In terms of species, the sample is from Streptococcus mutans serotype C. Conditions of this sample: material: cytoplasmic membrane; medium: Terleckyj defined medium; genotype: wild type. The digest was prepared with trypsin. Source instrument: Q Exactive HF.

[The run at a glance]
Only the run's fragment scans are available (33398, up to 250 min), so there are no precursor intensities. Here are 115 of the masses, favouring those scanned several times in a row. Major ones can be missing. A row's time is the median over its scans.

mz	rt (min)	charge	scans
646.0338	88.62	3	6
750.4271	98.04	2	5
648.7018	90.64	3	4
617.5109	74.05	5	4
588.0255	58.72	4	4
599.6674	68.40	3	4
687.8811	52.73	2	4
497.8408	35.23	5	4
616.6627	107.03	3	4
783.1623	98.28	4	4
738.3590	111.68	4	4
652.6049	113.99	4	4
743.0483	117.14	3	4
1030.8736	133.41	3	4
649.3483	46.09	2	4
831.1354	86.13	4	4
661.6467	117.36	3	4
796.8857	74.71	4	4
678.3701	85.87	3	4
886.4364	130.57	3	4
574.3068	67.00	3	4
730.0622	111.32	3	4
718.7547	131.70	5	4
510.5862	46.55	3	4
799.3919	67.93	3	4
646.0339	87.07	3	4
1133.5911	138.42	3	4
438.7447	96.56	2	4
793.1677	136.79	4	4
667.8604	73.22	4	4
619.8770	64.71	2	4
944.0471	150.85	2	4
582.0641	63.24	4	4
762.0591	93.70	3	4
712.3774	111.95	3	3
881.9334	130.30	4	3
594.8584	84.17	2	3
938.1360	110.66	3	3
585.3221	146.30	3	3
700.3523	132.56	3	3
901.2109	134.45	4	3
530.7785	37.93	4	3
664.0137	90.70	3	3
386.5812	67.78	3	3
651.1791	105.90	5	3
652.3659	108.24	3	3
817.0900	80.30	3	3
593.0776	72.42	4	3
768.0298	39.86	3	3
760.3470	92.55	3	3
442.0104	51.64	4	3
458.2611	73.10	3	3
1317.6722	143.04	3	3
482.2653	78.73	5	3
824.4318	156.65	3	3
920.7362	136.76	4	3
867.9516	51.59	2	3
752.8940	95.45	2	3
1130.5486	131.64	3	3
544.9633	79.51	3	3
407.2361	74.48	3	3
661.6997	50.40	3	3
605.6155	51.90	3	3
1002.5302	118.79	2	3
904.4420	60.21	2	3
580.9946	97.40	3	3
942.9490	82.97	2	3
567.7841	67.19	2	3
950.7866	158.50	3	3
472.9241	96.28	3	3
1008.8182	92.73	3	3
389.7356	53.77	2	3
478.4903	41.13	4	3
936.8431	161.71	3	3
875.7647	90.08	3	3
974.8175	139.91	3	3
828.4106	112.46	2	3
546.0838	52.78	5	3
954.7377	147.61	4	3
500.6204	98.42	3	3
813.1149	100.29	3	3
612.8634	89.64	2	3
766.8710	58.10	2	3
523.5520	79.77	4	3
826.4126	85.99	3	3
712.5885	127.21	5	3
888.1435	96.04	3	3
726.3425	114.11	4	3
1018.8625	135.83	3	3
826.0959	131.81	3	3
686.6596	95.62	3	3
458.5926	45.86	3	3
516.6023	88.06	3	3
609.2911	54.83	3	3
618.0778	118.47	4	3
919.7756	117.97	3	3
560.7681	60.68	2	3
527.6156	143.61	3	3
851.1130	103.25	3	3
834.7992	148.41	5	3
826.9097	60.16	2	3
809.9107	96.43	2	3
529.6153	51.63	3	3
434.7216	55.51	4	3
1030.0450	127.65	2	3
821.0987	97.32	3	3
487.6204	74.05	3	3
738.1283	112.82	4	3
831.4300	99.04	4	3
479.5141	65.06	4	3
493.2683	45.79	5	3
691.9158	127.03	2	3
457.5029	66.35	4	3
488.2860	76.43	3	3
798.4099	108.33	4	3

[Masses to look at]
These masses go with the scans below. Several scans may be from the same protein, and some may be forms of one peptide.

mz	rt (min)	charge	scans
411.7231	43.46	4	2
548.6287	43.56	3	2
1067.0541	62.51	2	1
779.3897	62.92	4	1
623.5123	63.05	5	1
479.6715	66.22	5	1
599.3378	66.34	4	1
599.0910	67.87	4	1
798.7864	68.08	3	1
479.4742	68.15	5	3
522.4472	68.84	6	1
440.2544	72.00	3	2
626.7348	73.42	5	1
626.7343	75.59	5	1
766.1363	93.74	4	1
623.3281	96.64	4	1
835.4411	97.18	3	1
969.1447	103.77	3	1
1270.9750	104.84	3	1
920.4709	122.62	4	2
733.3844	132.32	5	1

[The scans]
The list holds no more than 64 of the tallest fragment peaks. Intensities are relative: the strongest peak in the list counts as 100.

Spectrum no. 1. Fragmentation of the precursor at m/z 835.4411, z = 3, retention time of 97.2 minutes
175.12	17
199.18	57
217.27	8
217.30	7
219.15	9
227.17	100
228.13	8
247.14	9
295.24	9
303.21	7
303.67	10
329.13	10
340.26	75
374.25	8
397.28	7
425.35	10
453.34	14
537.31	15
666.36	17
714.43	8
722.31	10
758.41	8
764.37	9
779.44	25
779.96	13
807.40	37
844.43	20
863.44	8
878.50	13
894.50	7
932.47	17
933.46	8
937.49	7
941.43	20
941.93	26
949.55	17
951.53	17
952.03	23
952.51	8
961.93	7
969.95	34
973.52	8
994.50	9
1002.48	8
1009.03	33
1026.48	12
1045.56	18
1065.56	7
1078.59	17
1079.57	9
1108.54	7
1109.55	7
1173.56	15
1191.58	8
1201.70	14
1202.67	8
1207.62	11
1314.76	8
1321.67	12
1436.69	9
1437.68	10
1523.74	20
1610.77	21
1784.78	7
Match: LLLIIGPC(+71.04)SSDNEEAVLEYAKR
Match probability: 90%
Protein: Phospho-2-dehydro-3-deoxyheptonate aldolase (aroG, Q8DSF2)
Peak labels:
y1 175.12
a2 199.18
b2 227.17
y2 303.21
int GPC(+71.04) 329.13
b3 340.26
y3 374.25
int LIIG 397.28
a4 425.35
b4 453.34
y4 537.31
y5 666.36
y6 779.44
y7 878.50
y16++ 941.43
y16++ 13C 941.93
y8 949.55
y17++ 969.95
y18++ 1026.48
y9 1078.59
y10 1207.62
y11 1321.67
y12 1436.69
y12 13C 1437.68
y13 1523.74
y14 1610.77
y15 1784.78

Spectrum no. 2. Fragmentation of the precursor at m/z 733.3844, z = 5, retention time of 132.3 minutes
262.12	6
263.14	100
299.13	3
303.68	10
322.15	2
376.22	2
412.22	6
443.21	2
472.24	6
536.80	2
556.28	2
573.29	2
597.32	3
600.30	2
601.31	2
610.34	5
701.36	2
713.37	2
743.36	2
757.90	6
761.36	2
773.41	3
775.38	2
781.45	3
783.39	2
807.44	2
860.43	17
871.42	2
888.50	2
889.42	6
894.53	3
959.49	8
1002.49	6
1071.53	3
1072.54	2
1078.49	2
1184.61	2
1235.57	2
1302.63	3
Match: VITETGLTTADEMLYPSNLVLVDDLVSYHAVGAR
Match probability: 90%
Protein: Phospho-2-dehydro-3-deoxyheptonate aldolase (aroG, Q8DSF2)
Peak labels:
int PSN 299.13
int PSNL 412.22
int LVDD 443.21
y10++ 536.80
y6 610.34
y13++ 701.36
y14++ 757.90
y7 773.41
y15++ 807.44
y8 860.43
y9 959.49
y12 1302.63

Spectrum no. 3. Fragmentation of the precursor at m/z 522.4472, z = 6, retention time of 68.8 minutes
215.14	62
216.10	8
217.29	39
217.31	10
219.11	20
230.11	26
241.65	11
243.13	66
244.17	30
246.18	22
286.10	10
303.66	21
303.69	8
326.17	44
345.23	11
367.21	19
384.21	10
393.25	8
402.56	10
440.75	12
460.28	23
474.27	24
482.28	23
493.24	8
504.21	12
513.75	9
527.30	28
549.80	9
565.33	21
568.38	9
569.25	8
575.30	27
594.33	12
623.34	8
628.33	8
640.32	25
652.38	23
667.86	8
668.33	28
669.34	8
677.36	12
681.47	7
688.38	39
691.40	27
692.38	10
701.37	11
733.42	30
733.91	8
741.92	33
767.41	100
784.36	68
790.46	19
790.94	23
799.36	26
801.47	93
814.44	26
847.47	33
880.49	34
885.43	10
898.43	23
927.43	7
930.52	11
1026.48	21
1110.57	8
Match: TNGDGYKGLIHQPNTSKLPDLIN(+0.98)GIHAVR
Match probability: 85%
Protein: Phospho-2-dehydro-3-deoxyheptonate aldolase (aroG, Q8DSF2)
Peak labels:
b2 216.10
y4++ 241.65
y3 345.23
y7++ 384.21
y11+++ 402.56
y8++ 440.75
y4 482.28
y11-H2O++ 594.33
y6 652.38
y7 767.41
y8 880.49

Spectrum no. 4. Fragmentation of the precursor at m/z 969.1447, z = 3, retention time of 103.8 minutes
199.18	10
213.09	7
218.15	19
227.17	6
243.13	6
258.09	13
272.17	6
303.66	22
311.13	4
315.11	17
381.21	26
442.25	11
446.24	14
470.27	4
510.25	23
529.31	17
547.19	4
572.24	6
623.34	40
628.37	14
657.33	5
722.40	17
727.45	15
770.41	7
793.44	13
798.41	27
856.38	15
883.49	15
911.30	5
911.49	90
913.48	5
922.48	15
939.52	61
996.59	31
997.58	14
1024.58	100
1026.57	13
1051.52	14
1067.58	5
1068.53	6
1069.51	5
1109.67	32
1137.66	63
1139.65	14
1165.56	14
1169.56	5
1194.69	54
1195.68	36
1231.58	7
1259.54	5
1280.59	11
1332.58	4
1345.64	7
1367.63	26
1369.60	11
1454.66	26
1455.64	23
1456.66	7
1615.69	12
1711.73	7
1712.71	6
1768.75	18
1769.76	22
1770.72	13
Match: GEDNRLLLIIGPC(+57.02)SSDNEEAVLEYAK
Match probability: 99%
Protein: Phospho-2-dehydro-3-deoxyheptonate aldolase (aroG, Q8DSF2)
Peak labels:
int LL-CO 199.18
y2 218.15
int LL 227.17
int LE 243.13
int PC(+57.02) 258.09
y5-NH3++ 303.66
int GPC(+57.02) 315.11
y3 381.21
y4 510.25
b5 572.24
y5 623.34
y6 722.40
a7 770.41
y7 793.44
b7 798.41
y15++ 856.38
a8 883.49
b8 911.49
y8 922.48
b9 1024.58
y9 1051.52
a10 1109.67
b10 1137.66
y10 1165.56
b11 1194.69
y11 1280.59
y12 1367.63
y13 1454.66
y15 1711.73
y16 1768.75
y16 13C 1769.76

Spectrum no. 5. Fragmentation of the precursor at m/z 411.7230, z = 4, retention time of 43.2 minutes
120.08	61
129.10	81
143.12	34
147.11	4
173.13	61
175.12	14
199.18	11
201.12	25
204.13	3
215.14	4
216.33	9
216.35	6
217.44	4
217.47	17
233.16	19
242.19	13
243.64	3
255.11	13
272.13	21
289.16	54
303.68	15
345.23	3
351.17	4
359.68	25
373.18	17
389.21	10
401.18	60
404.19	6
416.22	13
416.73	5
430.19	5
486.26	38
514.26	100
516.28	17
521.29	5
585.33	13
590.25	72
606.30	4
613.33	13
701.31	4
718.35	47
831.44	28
Match: DRELVSIIKGEDNR
Match probability: 99%
Protein: Phospho-2-dehydro-3-deoxyheptonate aldolase (aroG, Q8DSF2)
Peak labels:
int SI-CO 173.13
y1 175.12
int SI 201.12
int IK 242.19
b2-NH3 255.11
b2 272.13
y2 289.16
y6-NH3++ 351.17
y6++ 359.68
a3 373.18
b3 401.18
y3 404.19
y7++ 416.22
int KGED 430.19
a4 486.26
b4 514.26
y9++ 516.28
a5 585.33
y5 590.25
b5 613.33
y6 718.35
y7 831.44

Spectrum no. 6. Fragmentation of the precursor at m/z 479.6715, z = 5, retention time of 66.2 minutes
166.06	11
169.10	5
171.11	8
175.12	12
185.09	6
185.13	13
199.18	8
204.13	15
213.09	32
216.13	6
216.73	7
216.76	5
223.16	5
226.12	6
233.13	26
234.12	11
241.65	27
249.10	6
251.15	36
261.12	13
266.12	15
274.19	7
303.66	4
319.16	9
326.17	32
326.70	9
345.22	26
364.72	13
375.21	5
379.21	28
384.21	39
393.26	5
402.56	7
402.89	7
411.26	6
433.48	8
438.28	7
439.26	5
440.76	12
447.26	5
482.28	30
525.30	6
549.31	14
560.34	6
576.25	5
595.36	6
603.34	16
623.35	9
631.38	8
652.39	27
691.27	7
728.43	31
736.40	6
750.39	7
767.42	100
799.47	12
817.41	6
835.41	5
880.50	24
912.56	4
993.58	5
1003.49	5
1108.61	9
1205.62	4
Compared with scan 3, the neutral mass is about 735.32 Da lighter. Recurring here: scan 3's y4, y4++, y6, y7, y7++, y8, y8++ and y11+++.
Match: GLIHQPNTSKLPDLIN(+0.98)GIHAVR
Match probability: 99%
Protein: Phospho-2-dehydro-3-deoxyheptonate aldolase (aroG, Q8DSF2)
Peak labels:
b2 171.11
y1 175.12
int PD-CO 185.09
int PD 213.09
int SK 216.13
int IH-CO 223.16
int QP 226.12
y4++ 241.65
int IH 251.15
int HQ 266.12
y2 274.19
int LPD 326.17
y6++ 326.70
y3 345.22
int IHQ 379.21
y7++ 384.21
y11+++ 402.56
y11+++ 13C 402.89
int LPDL 439.26
y8++ 440.76
y4 482.28
b5 549.31
y11++ 603.34
y6 652.39
y7-NH3 750.39
y7 767.42
y8 880.50
y9 993.58
y10 1108.61

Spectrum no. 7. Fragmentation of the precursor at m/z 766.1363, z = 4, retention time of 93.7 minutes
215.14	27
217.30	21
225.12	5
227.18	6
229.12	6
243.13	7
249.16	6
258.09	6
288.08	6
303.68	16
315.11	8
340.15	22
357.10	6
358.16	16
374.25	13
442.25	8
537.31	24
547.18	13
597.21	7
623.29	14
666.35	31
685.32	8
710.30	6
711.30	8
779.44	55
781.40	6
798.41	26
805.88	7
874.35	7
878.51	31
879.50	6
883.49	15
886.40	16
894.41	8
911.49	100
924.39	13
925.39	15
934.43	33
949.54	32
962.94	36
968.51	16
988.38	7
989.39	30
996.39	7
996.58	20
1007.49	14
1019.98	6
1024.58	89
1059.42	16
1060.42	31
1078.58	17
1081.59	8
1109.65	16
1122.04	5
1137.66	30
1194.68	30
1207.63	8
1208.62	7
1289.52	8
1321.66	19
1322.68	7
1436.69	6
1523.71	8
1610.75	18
Relative to scan 4, the neutral mass is about 156.10 Da heavier. Recurring here: scan 4's b7, b8, b9, b10 and b11. Shifted by that mass: that scan's y2 to 374.25 (y3 here), y3 to 537.31 (y4 here), y4 to 666.35 (y5 here), y5 to 779.44 (y6 here), y6 to 878.51 (y7 here).
Match: GEDNRLLLIIGPC(+57.02)SSDNEEAVLEYAKR
Match probability: 99%
Protein: Phospho-2-dehydro-3-deoxyheptonate aldolase (aroG, Q8DSF2)
Peak labels:
int LE-CO 215.14
int LE-H2O 225.12
int LL 227.18
int LE 243.13
int PC(+57.02) 258.09
int GPC(+57.02) 315.11
y3 374.25
y4 537.31
int PC(+57.02)SSD 547.18
y16+++ 623.29
y5 666.35
b6 685.32
y6 779.44
b7 798.41
y14++ 805.88
y7 878.51
a8 883.49
b8 911.49
y16++ 934.43
y8 949.54
y17++ 962.94
a9 996.58
b9 1024.58
y9 1078.58
b10 1137.66
b11 1194.68
y10 1207.63
y11 1321.66
y12 1436.69
y13 1523.71
y14 1610.75

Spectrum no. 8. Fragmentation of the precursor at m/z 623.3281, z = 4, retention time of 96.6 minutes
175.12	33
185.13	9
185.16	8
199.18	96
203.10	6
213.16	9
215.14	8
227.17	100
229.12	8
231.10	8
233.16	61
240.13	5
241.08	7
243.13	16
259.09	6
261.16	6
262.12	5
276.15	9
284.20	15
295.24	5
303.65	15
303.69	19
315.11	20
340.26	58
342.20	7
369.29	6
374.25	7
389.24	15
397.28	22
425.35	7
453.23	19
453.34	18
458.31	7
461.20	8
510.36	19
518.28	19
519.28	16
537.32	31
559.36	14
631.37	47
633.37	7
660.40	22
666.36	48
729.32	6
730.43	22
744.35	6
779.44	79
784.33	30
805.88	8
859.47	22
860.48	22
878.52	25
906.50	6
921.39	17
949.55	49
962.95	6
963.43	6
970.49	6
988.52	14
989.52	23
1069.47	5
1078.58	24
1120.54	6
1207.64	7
Compared with scan 1, the neutral mass is about 14.02 Da lighter. The peaks in common include scan 1's y3, y4, y5, y6, y7, y8, y9 and y10. Moved by the same mass, divided by the ion's charge: that scan's y17++ to 962.95.
Match: LLLIIGPC(+57.02)SSDNEEAVLEYAKR
Match probability: 99%
Protein: Phospho-2-dehydro-3-deoxyheptonate aldolase (aroG, Q8DSF2)
Peak labels:
y1 175.12
int VL-CO 185.16
a2 199.18
int VL 213.16
int LE-CO 215.14
b2 227.17
int EE-CO 231.10
int EE-H2O 241.08
int LE 243.13
int EE 259.09
int IIG 284.20
int GPC(+57.02) 315.11
b3 340.26
int VLE 342.20
y3 374.25
int LIIG 397.28
a4 425.35
b4 453.34
y4 537.32
y5 666.36
y6 779.44
y14++ 805.88
y7 878.52
y8 949.55
y17++ 962.95
y9 1078.58
y10 1207.64
Probably mixed in: ALTEC(+57.02)ATMEEVLELEK [z=3] - b2 185.13, y2 276.15, y3 389.24, y4 518.28, y5 631.37, y6 730.43, y8 988.52

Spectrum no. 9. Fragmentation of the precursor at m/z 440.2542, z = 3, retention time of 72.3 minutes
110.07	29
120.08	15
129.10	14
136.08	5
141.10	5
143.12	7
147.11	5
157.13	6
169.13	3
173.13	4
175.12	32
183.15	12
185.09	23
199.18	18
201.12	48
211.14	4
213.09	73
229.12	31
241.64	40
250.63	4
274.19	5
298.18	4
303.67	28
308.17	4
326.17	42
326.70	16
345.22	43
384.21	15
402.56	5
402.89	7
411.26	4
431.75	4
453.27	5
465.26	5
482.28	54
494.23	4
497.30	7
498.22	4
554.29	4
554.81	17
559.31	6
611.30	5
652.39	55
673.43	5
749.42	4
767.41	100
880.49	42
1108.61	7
Compared with scan 6, this peptide measures about 1075.58 Da lighter. The peaks in common include scan 6's y4++, y6, y6++, y7, y7++, y8, y10 and y11+++.
Match: LPDLIN(+0.98)GIHAVR
Match probability: 99%
Protein: Phospho-2-dehydro-3-deoxyheptonate aldolase (aroG, Q8DSF2)
Peak labels:
imm H 110.07
y1 175.12
a2 183.15
int PD-CO 185.09
int DL-CO 201.12
b2 211.14
int PD 213.09
int DL 229.12
y4++ 241.64
y2 274.19
a3 298.18
b3 326.17
y6++ 326.70
y3 345.22
y7++ 384.21
y11+++ 402.56
y11+++ 13C 402.89
y4 482.28
y9++ 497.30
y10++ 554.81
int PDLIN(+0.98)G 611.30
y6 652.39
y7 767.41
y8 880.49
y10 1108.61

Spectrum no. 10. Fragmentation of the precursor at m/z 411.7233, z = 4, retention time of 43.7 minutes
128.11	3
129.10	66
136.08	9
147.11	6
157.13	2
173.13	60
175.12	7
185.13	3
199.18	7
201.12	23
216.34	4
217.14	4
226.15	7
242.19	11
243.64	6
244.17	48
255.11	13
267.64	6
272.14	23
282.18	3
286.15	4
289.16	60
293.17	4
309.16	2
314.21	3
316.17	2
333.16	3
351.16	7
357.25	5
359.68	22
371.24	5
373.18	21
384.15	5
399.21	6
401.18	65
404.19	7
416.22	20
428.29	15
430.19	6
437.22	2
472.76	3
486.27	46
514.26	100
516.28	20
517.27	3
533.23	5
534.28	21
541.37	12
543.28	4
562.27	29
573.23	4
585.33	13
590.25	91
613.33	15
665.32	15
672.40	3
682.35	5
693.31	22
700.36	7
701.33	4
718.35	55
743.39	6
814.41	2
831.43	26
Same precursor as scan 5. The peaks in common include scan 5's y2, y3, y5, y6, y6++, y7, y7++ and y9++.
Match: DRELVSIIKGEDNR
Match probability: 99%
Protein: Phospho-2-dehydro-3-deoxyheptonate aldolase (aroG, Q8DSF2)
Peak labels:
int SI-CO 173.13
y1 175.12
int SI 201.12
int IK 242.19
b2-NH3 255.11
b2 272.14
int RE 286.15
y2 289.16
int SII 314.21
y6-NH3++ 351.16
y6++ 359.68
a3 373.18
b3-NH3 384.15
b3 401.18
y3 404.19
y7++ 416.22
int KGED 430.19
y8++ 472.76
a4 486.27
b4 514.26
y9++ 516.28
y4 533.23
y5-NH3 573.23
a5 585.33
y5 590.25
b5 613.33
b6-H2O 682.35
b6 700.36
y6-NH3 701.33
y6 718.35
y7-NH3 814.41
y7 831.43

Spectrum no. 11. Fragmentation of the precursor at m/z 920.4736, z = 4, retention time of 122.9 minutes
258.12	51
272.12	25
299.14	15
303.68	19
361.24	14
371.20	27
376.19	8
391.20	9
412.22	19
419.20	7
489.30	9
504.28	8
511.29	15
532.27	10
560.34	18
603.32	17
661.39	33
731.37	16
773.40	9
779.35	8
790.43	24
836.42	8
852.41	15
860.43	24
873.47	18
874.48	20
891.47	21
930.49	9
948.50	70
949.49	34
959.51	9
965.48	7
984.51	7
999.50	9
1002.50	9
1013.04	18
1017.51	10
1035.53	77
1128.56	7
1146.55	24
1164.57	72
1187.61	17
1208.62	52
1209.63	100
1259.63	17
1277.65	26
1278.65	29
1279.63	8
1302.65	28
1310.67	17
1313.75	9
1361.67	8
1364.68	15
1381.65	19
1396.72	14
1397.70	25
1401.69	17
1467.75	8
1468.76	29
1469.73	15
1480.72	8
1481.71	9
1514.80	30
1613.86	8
Compared with scan 2, the neutral mass is about 15.98 Da heavier. The peaks in common include that scan's y7, y8, y9 and y12.
Match: VITETGLTTADEM(+15.99)LYPSNLVLVDDLVSYHAVGAR
Match probability: 90%
Protein: Phospho-2-dehydro-3-deoxyheptonate aldolase (aroG, Q8DSF2)
Peak labels:
y7 773.40
y8 860.43
y9 959.51
y19++ 1013.04
y11 1187.61
y12 1302.65
y13 1401.69
y14 1514.80
y15 1613.86
Probably mixed in: GVDFLAQGTLYTDVIESGTETAQTIK [z=3] - b3 272.12, y3 361.24, y4 489.30, b5 532.27, y5 560.34, b7 731.37, y7 790.43, y8 891.47, y10 1035.53, y11 1164.57, y12 1277.65, b13 1381.65, b14 1480.72

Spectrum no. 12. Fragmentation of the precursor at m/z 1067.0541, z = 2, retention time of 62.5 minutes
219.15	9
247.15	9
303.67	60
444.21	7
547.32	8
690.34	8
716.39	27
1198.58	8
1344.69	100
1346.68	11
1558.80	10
Match: FVASGIDVPTGMKNPTSGNLK
Match probability: 90%
Protein: Phospho-2-dehydro-3-deoxyheptonate aldolase (aroG, Q8DSF2)
Peak labels:
a2 219.15
b2 247.15
b7 690.34
y7 716.39
y13 1344.69

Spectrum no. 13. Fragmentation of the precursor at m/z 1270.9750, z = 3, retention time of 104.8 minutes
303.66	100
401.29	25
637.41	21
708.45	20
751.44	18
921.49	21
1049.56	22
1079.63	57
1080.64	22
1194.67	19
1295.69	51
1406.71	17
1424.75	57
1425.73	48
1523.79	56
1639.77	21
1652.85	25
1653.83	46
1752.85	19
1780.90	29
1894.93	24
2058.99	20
Match: VMLNALHAAQNSQNFIYNGAEVETDGNSLAHVILR picked at isotope +1
Match probability: 55%
Lower-ranked matches: VMLNALHAAQNSQNFIYN(+0.98)GAEVETDGNSLAHVILR (30%)
Protein: Phospho-2-dehydro-3-deoxyheptonate aldolase (aroG, Q8DSF2)
Peak labels under the best match:
y3 401.29
y5 637.41
y6 708.45
b9 921.49
b10 1049.56
y10 1079.63
y11 1194.67
y12 1295.69
y13-H2O 1406.71
y13 1424.75
y14 1523.79
b15 1639.77
y15 1652.85
b16 1752.85
y17 1780.90
y18 1894.93

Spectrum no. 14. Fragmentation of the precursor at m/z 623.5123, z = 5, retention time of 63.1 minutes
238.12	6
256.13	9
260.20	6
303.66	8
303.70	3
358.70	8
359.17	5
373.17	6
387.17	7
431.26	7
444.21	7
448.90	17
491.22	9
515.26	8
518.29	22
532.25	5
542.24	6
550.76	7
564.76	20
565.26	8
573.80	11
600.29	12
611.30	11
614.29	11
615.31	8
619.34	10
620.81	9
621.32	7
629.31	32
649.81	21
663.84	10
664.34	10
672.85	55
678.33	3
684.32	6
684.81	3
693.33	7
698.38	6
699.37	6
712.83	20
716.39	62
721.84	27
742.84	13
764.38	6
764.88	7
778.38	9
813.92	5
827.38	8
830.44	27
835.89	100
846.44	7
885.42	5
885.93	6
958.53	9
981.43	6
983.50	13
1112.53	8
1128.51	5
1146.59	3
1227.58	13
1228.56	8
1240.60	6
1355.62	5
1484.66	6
Match: SVEDQEHRFVASGIDVPTGMKNPTSGNLK
Match probability: 99%
Protein: Phospho-2-dehydro-3-deoxyheptonate aldolase (aroG, Q8DSF2)
Peak labels:
int PTG-H2O 238.12
int PTG 256.13
y2 260.20
y7++ 358.70
int SGID 373.17
int PTGM 387.17
y4 431.26
y13+++ 448.90
b8++ 491.22
int PTGMK 515.26
y5 518.29
b9++ 564.76
y11++ 573.80
b10++ 614.29
y6 619.34
b11++ 649.81
y13-H2O++ 663.84
y13-NH3++ 664.34
y13++ 672.85
b12-H2O++ 684.32
b12-NH3++ 684.81
b12++ 693.33
y7-H2O 698.38
y7-NH3 699.37
b13-H2O++ 712.83
y7 716.39
b13++ 721.84
b14++ 778.38
b15-NH3++ 827.38
y8 830.44
b15++ 835.89
b16++ 885.42
b16++ 13C 885.93
y9 958.53
b8 981.43
b9 1128.51
y11 1146.59
b10 1227.58

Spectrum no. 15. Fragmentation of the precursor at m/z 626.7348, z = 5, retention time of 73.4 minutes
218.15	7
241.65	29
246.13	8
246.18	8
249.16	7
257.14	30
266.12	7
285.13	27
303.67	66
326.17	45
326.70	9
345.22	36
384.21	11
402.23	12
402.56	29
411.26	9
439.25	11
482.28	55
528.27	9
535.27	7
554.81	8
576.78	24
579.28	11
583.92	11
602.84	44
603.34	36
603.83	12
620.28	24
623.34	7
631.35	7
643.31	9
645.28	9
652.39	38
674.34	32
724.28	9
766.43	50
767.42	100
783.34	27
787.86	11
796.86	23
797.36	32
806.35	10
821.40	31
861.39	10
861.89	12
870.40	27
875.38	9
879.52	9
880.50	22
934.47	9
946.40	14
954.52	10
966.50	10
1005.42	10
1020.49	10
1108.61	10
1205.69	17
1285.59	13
Same neutral mass as scan 3, in a different charge state, but 5 min later. The peaks in common include scan 3's y3, y4, y4++, y6, y7, y7++, y8 and y11+++.
Match: TNGDGYKGLIHQPNTSKLPDLIN(+0.98)GIHAVR
Match probability: 75%
Lower-ranked matches: TN(+0.98)GDGYKGLIHQPNTSKLPDLINGIHAVR (15%)
Protein: Phospho-2-dehydro-3-deoxyheptonate aldolase (aroG, Q8DSF2)
Peak labels under the best match:
y4++ 241.65
int LPD 326.17
y6++ 326.70
y3 345.22
y7++ 384.21
y11+++ 402.56
int LPDL 439.25
y4 482.28
y10++ 554.81
y11++ 603.34
y6 652.39
y7 767.42
y8 880.50
y10 1108.61

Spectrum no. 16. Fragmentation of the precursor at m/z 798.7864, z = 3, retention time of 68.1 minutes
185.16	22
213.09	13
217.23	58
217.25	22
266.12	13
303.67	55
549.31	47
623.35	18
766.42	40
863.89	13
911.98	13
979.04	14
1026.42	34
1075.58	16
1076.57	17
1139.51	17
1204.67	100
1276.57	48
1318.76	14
Match: GLIHQPNTSKLPDLINGIHAVR picked at isotope +1
Match probability: 60%
Protein: Phospho-2-dehydro-3-deoxyheptonate aldolase (aroG, Q8DSF2), if the peptide is right
Peak labels:
b5 549.31
y7 766.42
b10 1076.57
y11 1204.67

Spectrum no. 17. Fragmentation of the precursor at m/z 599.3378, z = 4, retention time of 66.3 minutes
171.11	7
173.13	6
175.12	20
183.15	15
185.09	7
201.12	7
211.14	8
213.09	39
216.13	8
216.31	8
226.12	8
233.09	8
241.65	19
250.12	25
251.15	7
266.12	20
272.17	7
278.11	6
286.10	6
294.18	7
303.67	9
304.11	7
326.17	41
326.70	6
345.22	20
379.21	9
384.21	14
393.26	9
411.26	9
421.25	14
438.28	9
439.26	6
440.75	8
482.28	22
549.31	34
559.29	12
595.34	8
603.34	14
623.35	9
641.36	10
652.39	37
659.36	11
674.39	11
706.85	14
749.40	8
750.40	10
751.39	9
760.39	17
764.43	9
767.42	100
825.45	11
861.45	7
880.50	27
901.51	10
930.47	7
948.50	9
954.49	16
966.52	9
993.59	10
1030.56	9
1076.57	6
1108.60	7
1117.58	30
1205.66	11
Same neutral mass as scan 6, in a different charge state and at about the same time. Recurring here: that scan's y6, y6++, y7, y7++, y8, y8++, y9 and y11++.
Match: GLIHQPNTSKLPDLIN(+0.98)GIHAVR
Match probability: 99%
Protein: Phospho-2-dehydro-3-deoxyheptonate aldolase (aroG, Q8DSF2)
Peak labels:
b2 171.11
y1 175.12
int LP-CO 183.15
int PD-CO 185.09
int LP 211.14
int PD 213.09
int SK 216.13
int QP 226.12
y4++ 241.65
int IH 251.15
int HQ 266.12
int LPD 326.17
y6++ 326.70
y3 345.22
int IHQ 379.21
y7++ 384.21
a4 393.26
b4 421.25
int LPDL 439.26
y8++ 440.75
y4 482.28
b5 549.31
b11++ 595.34
y11++ 603.34
int PNTSKL 641.36
y6 652.39
b14-NH3++ 749.40
y7 767.42
b8 861.45
y8 880.50
b9-H2O 930.47
y9 993.59
y11 1205.66

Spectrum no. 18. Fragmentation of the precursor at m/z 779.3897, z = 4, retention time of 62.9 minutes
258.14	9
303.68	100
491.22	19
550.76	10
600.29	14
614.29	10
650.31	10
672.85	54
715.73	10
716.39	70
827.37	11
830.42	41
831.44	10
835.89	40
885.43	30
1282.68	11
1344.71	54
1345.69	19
Match: SVEDQEHRFVASGIDVPTGMKNPTSGNLK picked at isotope +1
Match probability: 60%
Protein: Phospho-2-dehydro-3-deoxyheptonate aldolase (aroG, Q8DSF2), if the peptide is right
Peak labels:
int VAS 258.14
b8++ 491.22
b10++ 614.29
y13++ 672.85
y7 716.39
b15-NH3++ 827.37
y8 830.42
b15++ 835.89
b16++ 885.43
y13 1344.71

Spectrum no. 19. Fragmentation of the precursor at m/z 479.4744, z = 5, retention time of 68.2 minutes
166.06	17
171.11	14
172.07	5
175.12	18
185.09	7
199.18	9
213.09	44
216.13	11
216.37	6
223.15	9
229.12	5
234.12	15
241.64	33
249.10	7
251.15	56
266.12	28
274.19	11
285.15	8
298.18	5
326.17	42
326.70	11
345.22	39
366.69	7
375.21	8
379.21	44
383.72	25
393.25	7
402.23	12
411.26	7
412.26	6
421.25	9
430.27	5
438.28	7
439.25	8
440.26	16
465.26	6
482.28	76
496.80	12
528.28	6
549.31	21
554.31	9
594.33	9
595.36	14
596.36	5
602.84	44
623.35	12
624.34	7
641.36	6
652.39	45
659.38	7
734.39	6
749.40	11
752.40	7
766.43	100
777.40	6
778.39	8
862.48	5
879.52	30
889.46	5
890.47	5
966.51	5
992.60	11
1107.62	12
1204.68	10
Compared with scan 6, this peptide measures about 0.99 Da lighter. Shared peaks include that scan's b5, y1, y2, y3, y4, y4++, y6 and y6++. Moved by the same mass, divided by the ion's charge: that scan's y7 to 766.43, y7++ to 383.72, y8 to 879.52, y8++ to 440.26, y9 to 992.60.
Match: GLIHQPNTSKLPDLINGIHAVR
Match probability: 99%
Protein: Phospho-2-dehydro-3-deoxyheptonate aldolase (aroG, Q8DSF2)
Peak labels:
b2 171.11
int NG 172.07
y1 175.12
int PD-CO 185.09
int PD 213.09
int SK 216.13
int IH-CO 223.15
int DL 229.12
y4++ 241.64
int IH 251.15
int HQ 266.12
y2 274.19
int ING 285.15
int LPD 326.17
y6++ 326.70
y3 345.22
y7-NH3++ 375.21
int IHQ 379.21
y7++ 383.72
y11+++ 402.23
b4 421.25
int TSKL 430.27
int LPDL 439.25
y8++ 440.26
y4-NH3 465.26
y4 482.28
y9++ 496.80
b5 549.31
y10++ 554.31
y11-NH3++ 594.33
y5 595.36
y11++ 602.84
int PNTSKL 641.36
y6 652.39
y12++ 659.38
y7-NH3 749.40
y7 766.43
y8-NH3 862.48
y8 879.52
y9 992.60
y10 1107.62
y11 1204.68

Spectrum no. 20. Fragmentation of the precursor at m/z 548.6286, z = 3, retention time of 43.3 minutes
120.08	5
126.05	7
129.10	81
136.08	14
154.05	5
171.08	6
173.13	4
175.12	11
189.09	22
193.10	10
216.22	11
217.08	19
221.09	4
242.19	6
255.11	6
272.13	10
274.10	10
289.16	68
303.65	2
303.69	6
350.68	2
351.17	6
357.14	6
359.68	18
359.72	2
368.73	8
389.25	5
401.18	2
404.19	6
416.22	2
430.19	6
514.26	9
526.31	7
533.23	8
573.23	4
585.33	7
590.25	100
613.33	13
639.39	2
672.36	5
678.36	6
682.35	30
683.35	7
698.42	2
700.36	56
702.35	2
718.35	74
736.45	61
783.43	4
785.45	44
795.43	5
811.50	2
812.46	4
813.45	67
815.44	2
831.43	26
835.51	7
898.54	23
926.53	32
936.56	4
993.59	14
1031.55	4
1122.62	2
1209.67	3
Same neutral mass as scan 10, in a different charge state and at about the same time. The peaks in common include that scan's y2, y3, y4, y5, y6, y6++, y7 and y7++.
Match: DRELVSIIKGEDNR
Match probability: 99%
Protein: Phospho-2-dehydro-3-deoxyheptonate aldolase (aroG, Q8DSF2)
Peak labels:
y1 175.12
int IK 242.19
b2-NH3 255.11
b2 272.13
y2 289.16
b6++ 350.68
y6-NH3++ 351.17
y6++ 359.68
b3 401.18
y3 404.19
y7++ 416.22
int KGED 430.19
b4 514.26
y4 533.23
y5-NH3 573.23
a5 585.33
y5 590.25
b5 613.33
a6 672.36
b12++ 678.36
b6-H2O 682.35
b6 700.36
y6 718.35
a7 785.45
b7-H2O 795.43
b7 813.45
y7 831.43
a8 898.54
b8 926.53
y9 1031.55
Probably mixed in: SEGYSEGTVPLHTLR [z=3] - b2 217.08, b3 274.10, y3 389.25, y4 526.31, y5 639.39, y6 736.45, y7 835.51, y8 936.56, y9 993.59, y10 1122.62

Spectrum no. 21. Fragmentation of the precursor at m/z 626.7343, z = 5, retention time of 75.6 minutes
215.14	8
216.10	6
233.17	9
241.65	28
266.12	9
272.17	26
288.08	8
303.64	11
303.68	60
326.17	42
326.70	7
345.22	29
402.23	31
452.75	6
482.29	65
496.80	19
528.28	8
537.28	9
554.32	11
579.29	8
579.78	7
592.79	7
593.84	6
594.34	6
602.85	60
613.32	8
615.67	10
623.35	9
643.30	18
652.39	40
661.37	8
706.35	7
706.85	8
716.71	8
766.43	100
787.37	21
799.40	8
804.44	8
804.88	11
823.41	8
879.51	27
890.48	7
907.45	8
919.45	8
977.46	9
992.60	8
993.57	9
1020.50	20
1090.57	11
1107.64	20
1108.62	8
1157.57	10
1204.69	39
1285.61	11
The same neutral mass as scan 3, in a different charge state, but 7 min later. A modification may sit on another residue here, which would move the fragments between the two sites. Recurring here: that scan's y3, y4, y4++ and y6.
Match: TN(+0.98)GDGYKGLIHQPNTSKLPDLINGIHAVR
Match probability: 65%
Protein: Phospho-2-dehydro-3-deoxyheptonate aldolase (aroG, Q8DSF2), if the peptide is right
Peak labels:
int NT 216.10
y4++ 241.65
int HQ 266.12
int N(+0.98)GD 288.08
int LPD 326.17
y6++ 326.70
y3 345.22
y11+++ 402.23
y4 482.29
y9++ 496.80
int PNTSK 528.28
y10++ 554.32
b11++ 579.29
y11-H2O++ 593.84
y11-NH3++ 594.34
y11++ 602.85
y17+++ 615.67
b12++ 643.30
y6 652.39
y7 766.43
b15++ 799.40
y8 879.51
y9 992.60
b10 1020.50
y10 1107.64
b11 1157.57
y11 1204.69
b12 1285.61

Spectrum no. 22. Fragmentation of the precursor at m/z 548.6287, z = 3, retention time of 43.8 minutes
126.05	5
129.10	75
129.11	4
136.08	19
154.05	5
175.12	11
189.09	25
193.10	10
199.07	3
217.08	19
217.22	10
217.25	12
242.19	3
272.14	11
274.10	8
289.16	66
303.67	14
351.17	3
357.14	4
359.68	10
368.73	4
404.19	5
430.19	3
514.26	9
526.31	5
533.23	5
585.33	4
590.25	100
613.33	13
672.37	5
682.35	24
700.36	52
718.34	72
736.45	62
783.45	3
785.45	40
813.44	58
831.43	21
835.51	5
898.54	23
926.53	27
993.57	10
The same neutral mass as scan 10, at another charge and at about the same time. Shared peaks include that scan's y1, y2, y3, y4, y5, y6, y6++ and y7.
Match: DRELVSIIKGEDNR
Match probability: 99%
Protein: Phospho-2-dehydro-3-deoxyheptonate aldolase (aroG, Q8DSF2)
Peak labels:
imm R 129.11
y1 175.12
int IK 242.19
b2 272.14
y2 289.16
y6-NH3++ 351.17
y6++ 359.68
y3 404.19
int KGED 430.19
b4 514.26
y4 533.23
a5 585.33
y5 590.25
b5 613.33
a6 672.37
b6-H2O 682.35
b6 700.36
y6 718.34
a7 785.45
b7 813.44
y7 831.43
a8 898.54
b8 926.53
Probably mixed in: SEGYSEGTVPLHTLR [z=3] - b2 217.08, b3 274.10, y4 526.31, y6 736.45, y7 835.51

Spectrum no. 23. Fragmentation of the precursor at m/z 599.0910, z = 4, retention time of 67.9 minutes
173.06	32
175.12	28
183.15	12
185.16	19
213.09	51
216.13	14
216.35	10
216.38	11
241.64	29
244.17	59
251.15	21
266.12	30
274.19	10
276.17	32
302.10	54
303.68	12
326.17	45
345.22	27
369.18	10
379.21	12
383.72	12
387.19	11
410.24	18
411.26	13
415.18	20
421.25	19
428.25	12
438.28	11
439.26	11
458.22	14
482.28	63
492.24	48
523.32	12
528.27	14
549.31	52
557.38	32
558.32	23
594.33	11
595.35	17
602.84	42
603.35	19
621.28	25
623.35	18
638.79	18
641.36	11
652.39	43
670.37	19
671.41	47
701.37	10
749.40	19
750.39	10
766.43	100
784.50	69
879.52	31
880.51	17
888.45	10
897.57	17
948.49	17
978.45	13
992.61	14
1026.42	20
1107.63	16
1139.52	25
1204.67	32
The same neutral mass as scan 19, at another charge and at about the same time. Shared peaks include that scan's y6, y7, y7++, y8, y9, y10, y11 and y11++.
Match: GLIHQPNTSKLPDLINGIHAVR
Match probability: 99%
Protein: Phospho-2-dehydro-3-deoxyheptonate aldolase (aroG, Q8DSF2)
Peak labels:
y1 175.12
y4++ 241.64
y2 274.19
int LPD 326.17
y3 345.22
int IHQ 379.21
y7++ 383.72
b4 421.25
int LPDL 439.26
y4 482.28
b5 549.31
y11-NH3++ 594.33
y11++ 602.84
int PNTSKL 641.36
y6 652.39
b13++ 701.37
y7-NH3 749.40
y7 766.43
y8 879.52
b9 948.49
y9 992.61
y10 1107.63
y11 1204.67
Probably mixed in: LVKDDVYTSVHLEEFESETR [z=4] - y2 276.17, y4 492.24, y5 621.28, b6 670.37, y9 1139.52

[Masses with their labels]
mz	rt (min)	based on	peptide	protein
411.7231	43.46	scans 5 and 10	DRELVSIIKGEDNR	aroG
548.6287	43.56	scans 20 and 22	DRELVSIIKGEDNR	aroG
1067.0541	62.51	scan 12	FVASGIDVPTGMKNPTSGNLK	aroG
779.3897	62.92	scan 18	SVEDQEHRFVASGIDVPTGMKNPTSGNLK picked at isotope +1 (uncertain)	aroG, if the peptide is right
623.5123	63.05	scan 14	SVEDQEHRFVASGIDVPTGMKNPTSGNLK	aroG
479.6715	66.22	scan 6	GLIHQPNTSKLPDLIN(+0.98)GIHAVR	aroG
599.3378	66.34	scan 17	GLIHQPNTSKLPDLIN(+0.98)GIHAVR	aroG
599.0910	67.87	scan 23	GLIHQPNTSKLPDLINGIHAVR	aroG
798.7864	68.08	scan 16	GLIHQPNTSKLPDLINGIHAVR picked at isotope +1 (uncertain)	aroG, if the peptide is right
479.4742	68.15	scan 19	GLIHQPNTSKLPDLINGIHAVR	aroG
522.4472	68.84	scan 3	TNGDGYKGLIHQPNTSKLPDLIN(+0.98)GIHAVR	aroG
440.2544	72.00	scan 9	LPDLIN(+0.98)GIHAVR	aroG
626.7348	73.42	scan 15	TNGDGYKGLIHQPNTSKLPDLIN(+0.98)GIHAVR (site uncertain)	aroG
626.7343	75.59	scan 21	TN(+0.98)GDGYKGLIHQPNTSKLPDLINGIHAVR (uncertain)	aroG, if the peptide is right
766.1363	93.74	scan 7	GEDNRLLLIIGPC(+57.02)SSDNEEAVLEYAKR	aroG
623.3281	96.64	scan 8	LLLIIGPC(+57.02)SSDNEEAVLEYAKR	aroG
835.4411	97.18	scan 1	LLLIIGPC(+71.04)SSDNEEAVLEYAKR	aroG
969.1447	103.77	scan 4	GEDNRLLLIIGPC(+57.02)SSDNEEAVLEYAK	aroG
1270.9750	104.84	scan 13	VMLNALHAAQNSQNFIYNGAEVETDGNSLAHVILR picked at isotope +1 (uncertain)	aroG
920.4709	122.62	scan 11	VITETGLTTADEM(+15.99)LYPSNLVLVDDLVSYHAVGAR	aroG
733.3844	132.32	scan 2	VITETGLTTADEMLYPSNLVLVDDLVSYHAVGAR	aroG

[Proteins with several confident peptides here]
- Scans 1, 2, 3, 4, 5, 6, 7, 8, 9, 10, 11, 12, 13, 14, 15, 17, 19, 20, 22 and 23: 11 peptides of Phospho-2-dehydro-3-deoxyheptonate aldolase (aroG, Q8DSF2). These scans cover residues 33-68, 93-121 and 127-224 of its 344 residues. Scans 16, 18 and 21 may belong here too.